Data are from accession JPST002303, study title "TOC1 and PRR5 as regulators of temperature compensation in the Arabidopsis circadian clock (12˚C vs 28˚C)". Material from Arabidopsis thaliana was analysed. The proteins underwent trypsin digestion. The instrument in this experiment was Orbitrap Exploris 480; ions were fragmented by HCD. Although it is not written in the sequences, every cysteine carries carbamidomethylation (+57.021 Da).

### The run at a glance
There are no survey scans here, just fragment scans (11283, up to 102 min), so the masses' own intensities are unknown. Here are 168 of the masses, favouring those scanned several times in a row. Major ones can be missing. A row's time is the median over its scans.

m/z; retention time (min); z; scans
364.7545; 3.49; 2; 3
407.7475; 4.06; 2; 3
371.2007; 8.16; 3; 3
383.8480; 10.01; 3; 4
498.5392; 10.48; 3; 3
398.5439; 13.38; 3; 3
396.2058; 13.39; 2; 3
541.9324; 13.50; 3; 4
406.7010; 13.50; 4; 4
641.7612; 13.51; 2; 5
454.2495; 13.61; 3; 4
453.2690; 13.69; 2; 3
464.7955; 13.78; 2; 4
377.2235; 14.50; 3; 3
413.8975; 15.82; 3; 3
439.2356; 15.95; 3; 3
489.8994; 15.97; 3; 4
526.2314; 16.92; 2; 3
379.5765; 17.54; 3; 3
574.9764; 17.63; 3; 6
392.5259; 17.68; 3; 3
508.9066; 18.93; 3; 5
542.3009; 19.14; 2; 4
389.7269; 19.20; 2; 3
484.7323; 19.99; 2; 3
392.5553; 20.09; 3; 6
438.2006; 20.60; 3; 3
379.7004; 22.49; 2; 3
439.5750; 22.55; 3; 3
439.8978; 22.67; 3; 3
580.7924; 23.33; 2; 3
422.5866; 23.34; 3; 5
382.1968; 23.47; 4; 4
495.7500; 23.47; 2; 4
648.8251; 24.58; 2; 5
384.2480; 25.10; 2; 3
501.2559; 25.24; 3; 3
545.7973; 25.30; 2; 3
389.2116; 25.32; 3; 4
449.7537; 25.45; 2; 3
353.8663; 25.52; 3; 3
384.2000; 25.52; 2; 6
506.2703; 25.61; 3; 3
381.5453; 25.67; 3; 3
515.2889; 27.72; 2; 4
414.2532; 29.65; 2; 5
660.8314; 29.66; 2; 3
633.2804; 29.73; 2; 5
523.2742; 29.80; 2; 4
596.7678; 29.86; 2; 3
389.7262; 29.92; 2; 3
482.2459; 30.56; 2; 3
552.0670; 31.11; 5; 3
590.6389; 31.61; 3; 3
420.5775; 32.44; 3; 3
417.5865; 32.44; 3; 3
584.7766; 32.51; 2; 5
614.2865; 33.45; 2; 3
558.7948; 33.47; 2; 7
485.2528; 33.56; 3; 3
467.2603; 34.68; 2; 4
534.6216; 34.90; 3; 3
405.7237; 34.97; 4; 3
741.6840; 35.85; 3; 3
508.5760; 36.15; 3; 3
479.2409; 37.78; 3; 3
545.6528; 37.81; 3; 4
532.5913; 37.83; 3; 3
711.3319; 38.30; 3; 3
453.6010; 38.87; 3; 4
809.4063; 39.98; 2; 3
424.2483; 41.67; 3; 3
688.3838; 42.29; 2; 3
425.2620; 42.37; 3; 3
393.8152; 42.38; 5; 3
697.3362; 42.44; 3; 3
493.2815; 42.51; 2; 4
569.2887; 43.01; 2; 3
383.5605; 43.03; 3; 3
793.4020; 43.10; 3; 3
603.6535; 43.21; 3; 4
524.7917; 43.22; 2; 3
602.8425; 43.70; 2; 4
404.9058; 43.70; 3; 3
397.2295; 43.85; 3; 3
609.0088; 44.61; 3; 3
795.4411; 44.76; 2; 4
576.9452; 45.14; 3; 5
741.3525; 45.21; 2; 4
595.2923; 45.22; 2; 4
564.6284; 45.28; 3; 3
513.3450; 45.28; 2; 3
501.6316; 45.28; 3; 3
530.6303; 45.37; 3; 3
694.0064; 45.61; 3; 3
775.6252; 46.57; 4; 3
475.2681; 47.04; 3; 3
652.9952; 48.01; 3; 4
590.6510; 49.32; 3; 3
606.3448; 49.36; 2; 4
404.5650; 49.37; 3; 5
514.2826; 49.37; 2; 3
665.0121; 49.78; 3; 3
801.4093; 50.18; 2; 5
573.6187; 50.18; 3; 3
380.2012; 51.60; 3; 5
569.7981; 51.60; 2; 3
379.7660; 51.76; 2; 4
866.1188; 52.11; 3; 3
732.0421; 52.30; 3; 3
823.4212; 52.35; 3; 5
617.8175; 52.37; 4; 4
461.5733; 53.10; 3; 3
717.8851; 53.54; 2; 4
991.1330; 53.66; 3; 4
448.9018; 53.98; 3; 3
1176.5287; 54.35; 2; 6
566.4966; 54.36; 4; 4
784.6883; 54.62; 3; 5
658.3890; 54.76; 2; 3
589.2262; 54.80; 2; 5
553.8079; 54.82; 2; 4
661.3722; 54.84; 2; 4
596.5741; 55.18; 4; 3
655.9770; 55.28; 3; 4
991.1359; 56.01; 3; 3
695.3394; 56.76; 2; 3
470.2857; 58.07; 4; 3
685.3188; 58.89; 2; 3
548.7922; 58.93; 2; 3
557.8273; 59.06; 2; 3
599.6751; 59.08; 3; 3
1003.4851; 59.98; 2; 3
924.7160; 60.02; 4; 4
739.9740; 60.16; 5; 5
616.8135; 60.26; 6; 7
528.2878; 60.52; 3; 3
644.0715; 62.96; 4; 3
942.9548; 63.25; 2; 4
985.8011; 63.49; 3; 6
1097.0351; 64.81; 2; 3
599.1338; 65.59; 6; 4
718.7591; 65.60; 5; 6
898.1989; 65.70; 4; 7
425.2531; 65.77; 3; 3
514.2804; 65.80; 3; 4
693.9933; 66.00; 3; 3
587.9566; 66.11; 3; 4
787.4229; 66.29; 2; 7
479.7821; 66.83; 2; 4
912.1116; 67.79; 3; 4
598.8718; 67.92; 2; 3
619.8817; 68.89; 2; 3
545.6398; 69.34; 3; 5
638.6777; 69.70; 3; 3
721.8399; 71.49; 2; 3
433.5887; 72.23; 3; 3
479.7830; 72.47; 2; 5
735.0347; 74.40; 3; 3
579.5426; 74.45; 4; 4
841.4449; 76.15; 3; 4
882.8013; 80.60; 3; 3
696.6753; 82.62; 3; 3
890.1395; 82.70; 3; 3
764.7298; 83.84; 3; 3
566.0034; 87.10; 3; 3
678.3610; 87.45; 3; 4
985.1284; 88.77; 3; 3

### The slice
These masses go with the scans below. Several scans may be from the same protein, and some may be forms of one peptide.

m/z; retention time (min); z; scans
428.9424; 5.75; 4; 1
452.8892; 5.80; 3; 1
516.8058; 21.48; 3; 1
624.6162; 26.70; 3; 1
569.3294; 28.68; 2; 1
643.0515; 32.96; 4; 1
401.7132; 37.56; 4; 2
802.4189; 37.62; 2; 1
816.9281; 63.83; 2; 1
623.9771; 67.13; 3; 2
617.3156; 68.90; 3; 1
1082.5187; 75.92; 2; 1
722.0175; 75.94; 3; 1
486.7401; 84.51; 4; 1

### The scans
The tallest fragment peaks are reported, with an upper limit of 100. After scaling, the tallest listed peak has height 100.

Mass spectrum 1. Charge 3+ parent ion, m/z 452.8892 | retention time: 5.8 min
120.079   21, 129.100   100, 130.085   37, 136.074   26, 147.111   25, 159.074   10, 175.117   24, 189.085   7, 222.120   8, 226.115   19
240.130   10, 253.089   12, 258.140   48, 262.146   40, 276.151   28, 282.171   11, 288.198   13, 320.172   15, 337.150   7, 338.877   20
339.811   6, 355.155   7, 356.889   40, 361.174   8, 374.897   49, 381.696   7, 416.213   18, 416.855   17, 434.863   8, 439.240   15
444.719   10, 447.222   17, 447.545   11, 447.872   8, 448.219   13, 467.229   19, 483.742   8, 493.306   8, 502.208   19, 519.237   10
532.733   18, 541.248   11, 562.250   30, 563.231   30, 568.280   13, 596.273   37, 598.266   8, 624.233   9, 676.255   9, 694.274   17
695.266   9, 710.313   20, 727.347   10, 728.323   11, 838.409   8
Ranking:
* RYFENKQDEK, probability 99%
Source protein: Ribosomal protein S21 family protein (GHS1, A0A1I9LRJ3)
Fragment annotation: 120.08: Imm-F | 129.10: y1-H2O+ | 130.09: y1-NH3+ | 136.07: Imm-Y | 147.11: y1+ | 258.14: y2-H2O+ | 276.15: y2+ | 320.17: b2+ | 439.24: a3+ | 467.23: b3+ | 483.74: b7++ | 502.21: y4-NH3+ | 519.24: y4+ | 532.73: b8-NH3++ | 541.25: b8++ | 568.28: a4+ | 596.27: b4+ | 710.31: b5+ | 838.41: b6+

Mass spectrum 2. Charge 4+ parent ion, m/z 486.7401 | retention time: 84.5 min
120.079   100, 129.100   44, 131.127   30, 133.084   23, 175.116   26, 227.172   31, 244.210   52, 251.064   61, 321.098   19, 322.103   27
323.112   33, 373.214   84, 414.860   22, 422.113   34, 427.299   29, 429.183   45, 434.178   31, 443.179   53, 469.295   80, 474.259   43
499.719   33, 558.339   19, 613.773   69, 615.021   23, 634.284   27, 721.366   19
Ranking:
* HGGDFFSHILDPFTPTR, probability 90%
Source protein: 23.5 kDa heat shock protein, mitochondrial (HSP23.5, Q9FGM9)
Fragment annotation: 120.08: Imm-F | 175.12: y1+ | 227.17: internal-IL | 373.21: y3+ | 443.18: b8++ | 474.26: y4+ | 499.72: b9++ | 613.77: b11++

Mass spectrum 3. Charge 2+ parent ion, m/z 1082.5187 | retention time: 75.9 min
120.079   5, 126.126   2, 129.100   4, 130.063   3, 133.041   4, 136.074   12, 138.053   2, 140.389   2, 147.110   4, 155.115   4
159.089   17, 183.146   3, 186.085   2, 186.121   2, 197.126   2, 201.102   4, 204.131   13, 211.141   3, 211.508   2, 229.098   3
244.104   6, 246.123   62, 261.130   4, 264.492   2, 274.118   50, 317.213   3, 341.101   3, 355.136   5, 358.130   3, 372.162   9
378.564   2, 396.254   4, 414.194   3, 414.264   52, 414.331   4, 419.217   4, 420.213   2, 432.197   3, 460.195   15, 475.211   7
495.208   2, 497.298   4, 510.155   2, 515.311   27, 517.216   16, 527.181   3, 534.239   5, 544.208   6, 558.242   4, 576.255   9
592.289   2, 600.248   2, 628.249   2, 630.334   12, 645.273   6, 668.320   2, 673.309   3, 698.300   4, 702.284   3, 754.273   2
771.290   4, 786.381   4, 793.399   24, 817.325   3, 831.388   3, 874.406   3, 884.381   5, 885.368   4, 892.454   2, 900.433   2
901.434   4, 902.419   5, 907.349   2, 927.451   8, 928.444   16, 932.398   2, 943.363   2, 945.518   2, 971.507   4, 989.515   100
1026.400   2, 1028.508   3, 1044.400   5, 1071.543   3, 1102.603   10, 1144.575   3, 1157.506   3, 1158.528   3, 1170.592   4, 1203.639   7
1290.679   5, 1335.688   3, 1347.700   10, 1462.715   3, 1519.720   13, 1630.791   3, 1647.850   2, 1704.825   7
Ranking:
* CIWGQGDGSTIPVYDTPIGK, probability 99%
Source protein: Nitrilase 1 (NIT1, P32961) (or a close relative)
Fragment annotation: 129.10: y1-H2O+ | 133.04: a1+ | 136.07: Imm-Y | 147.11: y1+ | 159.09: Imm-W | 183.15: internal-IP-CO | 186.09: internal-GQ | 186.12: y2-H2O+ | 197.13: internal-PV | 204.13: y2+ | 211.14: internal-IP | 244.10: internal-WG | 246.12: a2+ | 274.12: b2+ | 317.21: y3+ | 358.13: internal-GQGD | 372.16: internal-WGQ | 396.25: y4-H2O+ | 414.26: y4+ | 432.20: a3+ | 460.20: b3+ | 475.21: internal-PVYD | 497.30: y5-H2O+ | 515.31: y5+ | 517.22: b4+ | 576.26: internal-PVYDT | 628.25: b5-NH3+ | 630.33: y6+ | 645.27: b5+ | 673.31: internal-PVYDTP | 702.28: b6+ | 793.40: y7+ | 817.33: b7+ | 892.45: y8+ | 943.36: b9-H2O+ | 971.51: y9-H2O+ | 989.52: y9+ | 1044.40: b10-H2O+ | 1102.60: y10+ | 1157.51: b11-H2O+ | 1203.64: y11+ | 1290.68: y12+ | 1347.70: y13+ | 1462.72: y14+ | 1519.72: y15+ | 1630.79: y16-NH3+ | 1704.83: y17+

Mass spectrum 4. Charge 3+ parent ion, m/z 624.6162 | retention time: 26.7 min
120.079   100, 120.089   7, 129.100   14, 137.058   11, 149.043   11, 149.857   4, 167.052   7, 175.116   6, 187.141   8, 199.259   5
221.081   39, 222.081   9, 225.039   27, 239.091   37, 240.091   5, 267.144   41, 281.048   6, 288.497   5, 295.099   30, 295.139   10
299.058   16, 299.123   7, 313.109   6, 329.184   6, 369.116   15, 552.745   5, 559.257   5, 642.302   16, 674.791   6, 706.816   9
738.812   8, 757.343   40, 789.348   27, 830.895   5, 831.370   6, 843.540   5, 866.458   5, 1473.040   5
Ranking:
* FFTETEENNQM[+15.9949]RGPR, probability 30%
* other, probability 70%
Source protein: Phytochrome-associated serine/threonine-protein phosphatase 1 (FYPP1, Q9SX52) (or a close relative), if the peptide is right
Fragment annotation: 120.08: Imm-F | 175.12: y1+ | 267.14: a2+ | 295.14: b2+ | 559.26: y9++ | 789.35: y13++

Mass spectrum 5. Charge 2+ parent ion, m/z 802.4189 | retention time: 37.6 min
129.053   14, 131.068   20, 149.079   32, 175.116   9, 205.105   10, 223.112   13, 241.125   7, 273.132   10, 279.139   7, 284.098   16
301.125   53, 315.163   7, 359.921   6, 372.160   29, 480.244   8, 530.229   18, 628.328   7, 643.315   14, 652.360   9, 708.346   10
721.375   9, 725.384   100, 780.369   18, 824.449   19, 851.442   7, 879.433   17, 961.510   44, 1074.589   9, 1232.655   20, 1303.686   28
Ranking:
* YHASAIHVPGPEVAR, probability 99%
Source protein: Nitrilase 1 (NIT1, P32961)
Fragment annotation: 175.12: y1+ | 273.13: a2+ | 301.13: b2+ | 372.16: b3+ | 530.23: b5+ | 628.33: y6+ | 643.32: b6+ | 708.35: y7-NH3+ | 725.38: y7+ | 780.37: b7+ | 824.45: y8+ | 851.44: a8+ | 879.43: b8+ | 961.51: y9+ | 1074.59: y10+ | 1232.66: y12+ | 1303.69: y13+

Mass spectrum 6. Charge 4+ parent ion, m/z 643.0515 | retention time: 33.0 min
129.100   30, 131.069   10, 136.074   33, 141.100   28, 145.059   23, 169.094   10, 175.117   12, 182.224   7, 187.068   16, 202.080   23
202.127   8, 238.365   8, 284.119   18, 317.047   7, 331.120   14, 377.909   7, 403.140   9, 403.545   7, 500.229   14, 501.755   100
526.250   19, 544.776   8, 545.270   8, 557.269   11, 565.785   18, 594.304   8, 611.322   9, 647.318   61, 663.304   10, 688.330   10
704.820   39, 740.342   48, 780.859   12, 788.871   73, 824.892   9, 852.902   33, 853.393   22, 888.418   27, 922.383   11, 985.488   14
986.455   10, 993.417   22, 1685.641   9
Ranking:
* SGGEYGDKAGAPADYQPGFRGGAGGAR, probability 90%
Source protein: Small ribosomal subunit protein eS10y (RPS10B, Q9FFS8)
Fragment annotation: 136.07: Imm-Y | 141.10: internal-AP-CO | 145.06: b2+ | 169.09: internal-AP | 175.12: y1+ | 187.07: internal-GE | 202.08: b3+ | 284.12: internal-PAD | 331.12: b4+ | 501.76: y11++ | 526.25: y16+++ | 545.27: y7+ | 557.27: y12-NH3++ | 565.79: y12++ | 647.32: y13++ | 704.82: y14++ | 740.34: y15++ | 788.87: y16++ | 852.90: y18++ | 888.42: y19++ | 922.38: b10+ | 985.49: y11-NH3+ | 993.42: b11+

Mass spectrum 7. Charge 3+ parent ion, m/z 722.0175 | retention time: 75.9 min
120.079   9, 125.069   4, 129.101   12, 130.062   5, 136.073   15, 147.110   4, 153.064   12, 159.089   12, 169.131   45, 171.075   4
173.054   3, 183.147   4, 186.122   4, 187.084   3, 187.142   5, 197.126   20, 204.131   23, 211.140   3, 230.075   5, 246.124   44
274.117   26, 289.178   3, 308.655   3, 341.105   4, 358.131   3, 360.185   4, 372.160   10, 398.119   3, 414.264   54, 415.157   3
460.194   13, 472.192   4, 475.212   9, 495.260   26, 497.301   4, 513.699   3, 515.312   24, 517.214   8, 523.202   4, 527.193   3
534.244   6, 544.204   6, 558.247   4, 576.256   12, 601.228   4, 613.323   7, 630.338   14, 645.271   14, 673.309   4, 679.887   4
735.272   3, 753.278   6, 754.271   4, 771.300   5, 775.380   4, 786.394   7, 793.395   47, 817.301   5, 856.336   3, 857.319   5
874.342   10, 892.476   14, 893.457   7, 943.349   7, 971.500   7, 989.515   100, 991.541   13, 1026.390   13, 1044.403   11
The same neutral mass as scan 3, in a different charge state and at about the same time. Shared peaks include that scan's b5+, y1+, y2+, y4+, y5+, y6+, y7+ and y9+.
Ranking:
* CIWGQGDGSTIPVYDTPIGK, probability 99%
Source protein: Nitrilase 1 (NIT1, P32961) (or a close relative)
Fragment annotation: 129.10: y1-H2O+ | 136.07: Imm-Y | 147.11: y1+ | 159.09: Imm-W | 169.13: internal-PV-CO | 173.05: internal-GD | 183.15: internal-IP-CO | 186.12: y2-H2O+ | 197.13: internal-PV | 204.13: y2+ | 211.14: internal-IP | 230.08: internal-GDG | 246.12: a2+ | 274.12: b2+ | 358.13: internal-GQGD | 360.19: internal-PVY | 372.16: internal-WGQ | 414.26: y4+ | 460.19: b3+ | 475.21: internal-PVYD | 495.26: y9++ | 497.30: y5-H2O+ | 515.31: y5+ | 517.21: b4+ | 576.26: internal-PVYDT | 630.34: y6+ | 645.27: b5+ | 673.31: internal-PVYDTP | 775.38: y7-H2O+ | 793.40: y7+ | 874.34: b8+ | 943.35: b9-H2O+ | 971.50: y9-H2O+ | 989.52: y9+ | 1044.40: b10-H2O+

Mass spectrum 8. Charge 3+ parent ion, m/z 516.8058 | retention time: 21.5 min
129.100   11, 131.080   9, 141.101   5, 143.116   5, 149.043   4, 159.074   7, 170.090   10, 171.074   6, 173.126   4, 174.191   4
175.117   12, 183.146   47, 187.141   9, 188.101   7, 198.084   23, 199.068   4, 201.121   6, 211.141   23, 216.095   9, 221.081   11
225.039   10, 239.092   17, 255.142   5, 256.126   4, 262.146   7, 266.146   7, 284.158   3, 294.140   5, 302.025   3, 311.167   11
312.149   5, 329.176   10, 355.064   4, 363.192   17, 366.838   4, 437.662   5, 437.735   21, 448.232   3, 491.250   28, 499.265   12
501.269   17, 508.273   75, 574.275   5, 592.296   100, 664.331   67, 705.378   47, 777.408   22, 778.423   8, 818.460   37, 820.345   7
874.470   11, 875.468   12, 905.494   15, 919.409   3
Ranking: no confident match

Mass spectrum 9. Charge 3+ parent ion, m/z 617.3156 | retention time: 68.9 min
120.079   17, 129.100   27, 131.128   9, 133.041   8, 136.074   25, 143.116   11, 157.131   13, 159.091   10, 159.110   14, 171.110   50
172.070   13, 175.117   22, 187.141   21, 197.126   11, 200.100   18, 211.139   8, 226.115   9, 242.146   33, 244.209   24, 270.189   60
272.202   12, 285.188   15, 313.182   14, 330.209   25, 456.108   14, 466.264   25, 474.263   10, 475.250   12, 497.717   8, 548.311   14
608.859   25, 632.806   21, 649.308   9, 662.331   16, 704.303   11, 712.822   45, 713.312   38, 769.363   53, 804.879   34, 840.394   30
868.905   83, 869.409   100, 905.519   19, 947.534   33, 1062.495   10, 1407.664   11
Ranking:
* LGAAICWENRMPLYR, probability 65%
* IGAAICWENRMPLYR, probability 25%
I/L variants: identical fragment masses.
Source protein: Nitrilase 1 (NIT1, P32961) (or a close relative)
Fragment annotation for the first candidate: 133.04: Imm-C(cam) | 136.07: Imm-Y | 143.12: a2+ | 159.09: Imm-W | 171.11: b2+ | 175.12: y1+ | 200.10: internal-GAA | 211.14: internal-PL | 242.15: b3+ | 285.19: a4+ | 313.18: b4+ | 475.25: y7++ | 548.31: y4+ | 632.81: y9++ | 704.30: y10-NH3++ | 712.82: y10++ | 769.36: y11++ | 804.88: y12++ | 840.39: y13++ | 868.91: y14++ | 869.41: y14++ M+1

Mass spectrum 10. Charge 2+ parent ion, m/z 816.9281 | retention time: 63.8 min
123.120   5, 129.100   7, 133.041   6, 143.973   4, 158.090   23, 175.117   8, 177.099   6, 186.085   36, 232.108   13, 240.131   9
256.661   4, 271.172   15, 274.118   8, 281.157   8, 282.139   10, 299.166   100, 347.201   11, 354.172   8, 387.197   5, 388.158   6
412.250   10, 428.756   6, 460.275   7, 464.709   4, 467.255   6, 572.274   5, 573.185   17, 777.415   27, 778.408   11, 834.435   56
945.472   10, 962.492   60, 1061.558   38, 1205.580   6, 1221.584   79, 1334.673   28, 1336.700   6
Ranking:
* NALICVQGPGYITAR, probability 99%
Source protein: DNA-directed RNA polymerase subunit alpha (rpoA, P56762)
Fragment annotation: 133.04: Imm-C(cam) | 158.09: a2+ | 175.12: y1+ | 186.09: b2+ | 271.17: a3+ | 274.12: internal-IC | 281.16: b3-H2O+ | 282.14: b3-NH3+ | 299.17: b3+ | 347.20: y3+ | 388.16: internal-CVQ | 412.25: b4+ | 572.27: b5+ | 777.42: y7+ | 834.44: y8+ | 945.47: y9-NH3+ | 962.49: y9+ | 1061.56: y10+ | 1221.58: y11+ | 1334.67: y12+

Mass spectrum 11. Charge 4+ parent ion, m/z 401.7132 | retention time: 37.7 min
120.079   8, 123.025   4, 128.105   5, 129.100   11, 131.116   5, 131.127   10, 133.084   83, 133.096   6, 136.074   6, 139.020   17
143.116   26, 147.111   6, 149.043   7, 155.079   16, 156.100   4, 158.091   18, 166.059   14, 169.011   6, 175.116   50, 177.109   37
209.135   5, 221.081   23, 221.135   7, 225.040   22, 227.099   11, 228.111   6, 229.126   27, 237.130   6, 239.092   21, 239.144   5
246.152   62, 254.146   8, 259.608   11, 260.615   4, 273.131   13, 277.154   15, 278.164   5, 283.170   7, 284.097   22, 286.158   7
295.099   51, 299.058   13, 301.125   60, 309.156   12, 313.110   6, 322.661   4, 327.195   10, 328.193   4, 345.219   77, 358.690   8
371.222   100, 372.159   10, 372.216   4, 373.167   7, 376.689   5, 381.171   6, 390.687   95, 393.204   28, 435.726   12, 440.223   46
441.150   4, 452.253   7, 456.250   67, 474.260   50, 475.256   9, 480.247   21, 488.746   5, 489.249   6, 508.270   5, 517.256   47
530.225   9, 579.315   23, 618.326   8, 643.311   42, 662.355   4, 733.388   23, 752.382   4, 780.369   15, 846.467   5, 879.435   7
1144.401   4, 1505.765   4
Same neutral mass as scan 5, at another charge and at about the same time. Recurring here: scan 5's b2+, b3+, b5+, b6+, b7+, b8+ and y1+.
Ranking:
* YHASAIHVPGPEVAR, probability 99%
Source protein: Nitrilase 1 (NIT1, P32961)
Fragment annotation: 136.07: Imm-Y | 155.08: internal-PG | 158.09: y1-NH3+ | 175.12: y1+ | 209.14: internal-HV-CO | 227.10: internal-PE | 229.13: y2-NH3+ | 237.13: internal-HV | 246.15: y2+ | 254.15: internal-VPG | 273.13: a2+ | 277.15: y5-H2O++ | 286.16: y5++ | 301.13: b2+ | 328.19: y3-NH3+ | 345.22: y3+ | 372.16: b3+ | 381.17: internal-PGPE | 390.69: b7++ | 440.22: b8++ | 456.25: y4-H2O+ | 474.26: y4+ | 488.75: b9++ | 489.25: b9++ M+1 | 517.26: b10++ | 530.23: b5+ | 643.31: b6+ | 780.37: b7+ | 879.44: b8+

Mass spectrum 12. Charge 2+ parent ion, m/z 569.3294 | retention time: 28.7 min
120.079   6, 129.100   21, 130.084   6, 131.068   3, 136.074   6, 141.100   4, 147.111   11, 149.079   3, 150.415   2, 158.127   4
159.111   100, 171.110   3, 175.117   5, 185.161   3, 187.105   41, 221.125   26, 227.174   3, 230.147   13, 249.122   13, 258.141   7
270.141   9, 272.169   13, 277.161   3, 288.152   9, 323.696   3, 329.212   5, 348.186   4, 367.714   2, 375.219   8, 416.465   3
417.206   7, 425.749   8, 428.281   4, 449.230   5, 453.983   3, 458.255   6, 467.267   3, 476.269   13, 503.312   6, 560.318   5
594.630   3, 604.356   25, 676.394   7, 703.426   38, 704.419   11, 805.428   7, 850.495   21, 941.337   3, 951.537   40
Ranking:
* SVTFVTKVEK, probability 99%
Source protein: Nitrilase 1 (NIT1, P32961)
Fragment annotation: 120.08: Imm-F | 129.10: y1-H2O+ | 130.08: y1-NH3+ | 147.11: y1+ | 159.11: a2+ | 187.11: b2+ | 221.13: internal-TF-CO | 230.15: internal-TK | 249.12: internal-TF | 258.14: y2-H2O+ | 270.14: b3-H2O+ | 288.15: b3+ | 329.21: internal-VTK | 348.19: internal-VTF | 375.22: y3+ | 417.21: b4-H2O+ | 425.75: y7++ | 428.28: internal-VTKV | 449.23: internal-TFVT | 458.26: internal-TKVE | 467.27: y8-H2O++ | 476.27: y8++ | 503.31: y4+ | 560.32: p-H2O++ | 604.36: y5+ | 703.43: y6+ | 850.50: y7+ | 951.54: y8+

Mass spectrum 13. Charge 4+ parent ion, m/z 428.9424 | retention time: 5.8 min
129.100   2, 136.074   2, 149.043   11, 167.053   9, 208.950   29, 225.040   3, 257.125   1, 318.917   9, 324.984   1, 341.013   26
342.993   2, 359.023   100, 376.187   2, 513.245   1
Ranking:
* NYEDGVDRNHHSNR, probability 60%
* other, probability 40%
Source protein: 23.5 kDa heat shock protein, mitochondrial (HSP23.5, Q9FGM9), if the peptide is right
Fragment annotation: 136.07: Imm-Y | 376.19: y3+ | 513.25: y4+

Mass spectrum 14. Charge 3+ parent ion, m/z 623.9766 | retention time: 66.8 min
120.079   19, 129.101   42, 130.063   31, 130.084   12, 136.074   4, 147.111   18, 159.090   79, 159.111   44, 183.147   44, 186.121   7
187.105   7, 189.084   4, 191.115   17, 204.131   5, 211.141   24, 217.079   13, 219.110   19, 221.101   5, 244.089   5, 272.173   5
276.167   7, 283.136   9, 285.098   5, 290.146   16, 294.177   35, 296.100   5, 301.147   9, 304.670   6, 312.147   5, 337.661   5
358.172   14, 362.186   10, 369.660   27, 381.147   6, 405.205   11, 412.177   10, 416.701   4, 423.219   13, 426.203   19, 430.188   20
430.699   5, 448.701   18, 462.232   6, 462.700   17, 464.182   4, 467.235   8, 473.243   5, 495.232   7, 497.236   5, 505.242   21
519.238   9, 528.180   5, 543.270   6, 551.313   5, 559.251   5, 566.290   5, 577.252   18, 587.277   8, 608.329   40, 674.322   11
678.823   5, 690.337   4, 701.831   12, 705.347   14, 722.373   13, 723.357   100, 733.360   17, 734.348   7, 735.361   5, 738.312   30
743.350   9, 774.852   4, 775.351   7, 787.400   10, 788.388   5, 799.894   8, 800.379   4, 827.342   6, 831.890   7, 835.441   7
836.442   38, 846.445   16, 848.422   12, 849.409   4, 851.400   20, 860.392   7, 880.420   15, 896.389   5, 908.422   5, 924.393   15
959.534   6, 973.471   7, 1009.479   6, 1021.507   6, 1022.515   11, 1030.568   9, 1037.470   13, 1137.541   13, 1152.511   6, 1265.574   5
Ranking:
* AGLYEKADSALKSMEEK, probability 25%
* other, probability 75%
Source protein: Pentatricopeptide repeat-containing protein At1g02370, mitochondrial (At1g02370, Q9FZ24), if the peptide is right
Fragment annotation: 129.10: y1-H2O+ | 130.08: y1-NH3+ | 136.07: Imm-Y | 147.11: y1+ | 405.21: b4+ | 495.23: b10-NH3++ | 733.36: b14++ | 734.35: y6-NH3+ | 846.45: y7-H2O+ | 848.42: b8+ | 1022.52: y9+ | 1137.54: y10+

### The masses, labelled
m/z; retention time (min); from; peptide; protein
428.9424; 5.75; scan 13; NYEDGVDRNHHSNR (uncertain); HSP23.5, if the peptide is right
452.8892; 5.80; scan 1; RYFENKQDEK; GHS1
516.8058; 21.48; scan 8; not assigned; -
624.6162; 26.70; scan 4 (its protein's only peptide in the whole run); FFTETEENNQM[+15.9949]RGPR (only a guess); FYPP1 (or a close relative), if the peptide is right (rests on one peptide)
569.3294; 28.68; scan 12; SVTFVTKVEK; NIT1
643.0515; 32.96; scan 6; SGGEYGDKAGAPADYQPGFRGGAGGAR; RPS10B
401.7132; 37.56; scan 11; YHASAIHVPGPEVAR; NIT1
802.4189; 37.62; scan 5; YHASAIHVPGPEVAR; NIT1
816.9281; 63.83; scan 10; NALICVQGPGYITAR; rpoA
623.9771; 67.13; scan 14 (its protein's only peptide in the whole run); AGLYEKADSALKSMEEK (only a guess); At1g02370, if the peptide is right (rests on one peptide)
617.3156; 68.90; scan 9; LGAAICWENRMPLYR (I or L uncertain); NIT1 (or a close relative)
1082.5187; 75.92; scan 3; CIWGQGDGSTIPVYDTPIGK; NIT1 (or a close relative)
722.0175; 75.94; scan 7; CIWGQGDGSTIPVYDTPIGK; NIT1 (or a close relative)
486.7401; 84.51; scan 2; HGGDFFSHILDPFTPTR; HSP23.5

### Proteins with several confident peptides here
- Scans 3, 5, 7, 9, 11 and 12: 4 peptides of Nitrilase 1 (NIT1, P32961). These scans cover residues 95-109, 161-195 and 330-339 of its 346 residues. 2 of the peptides could also come from a close relative.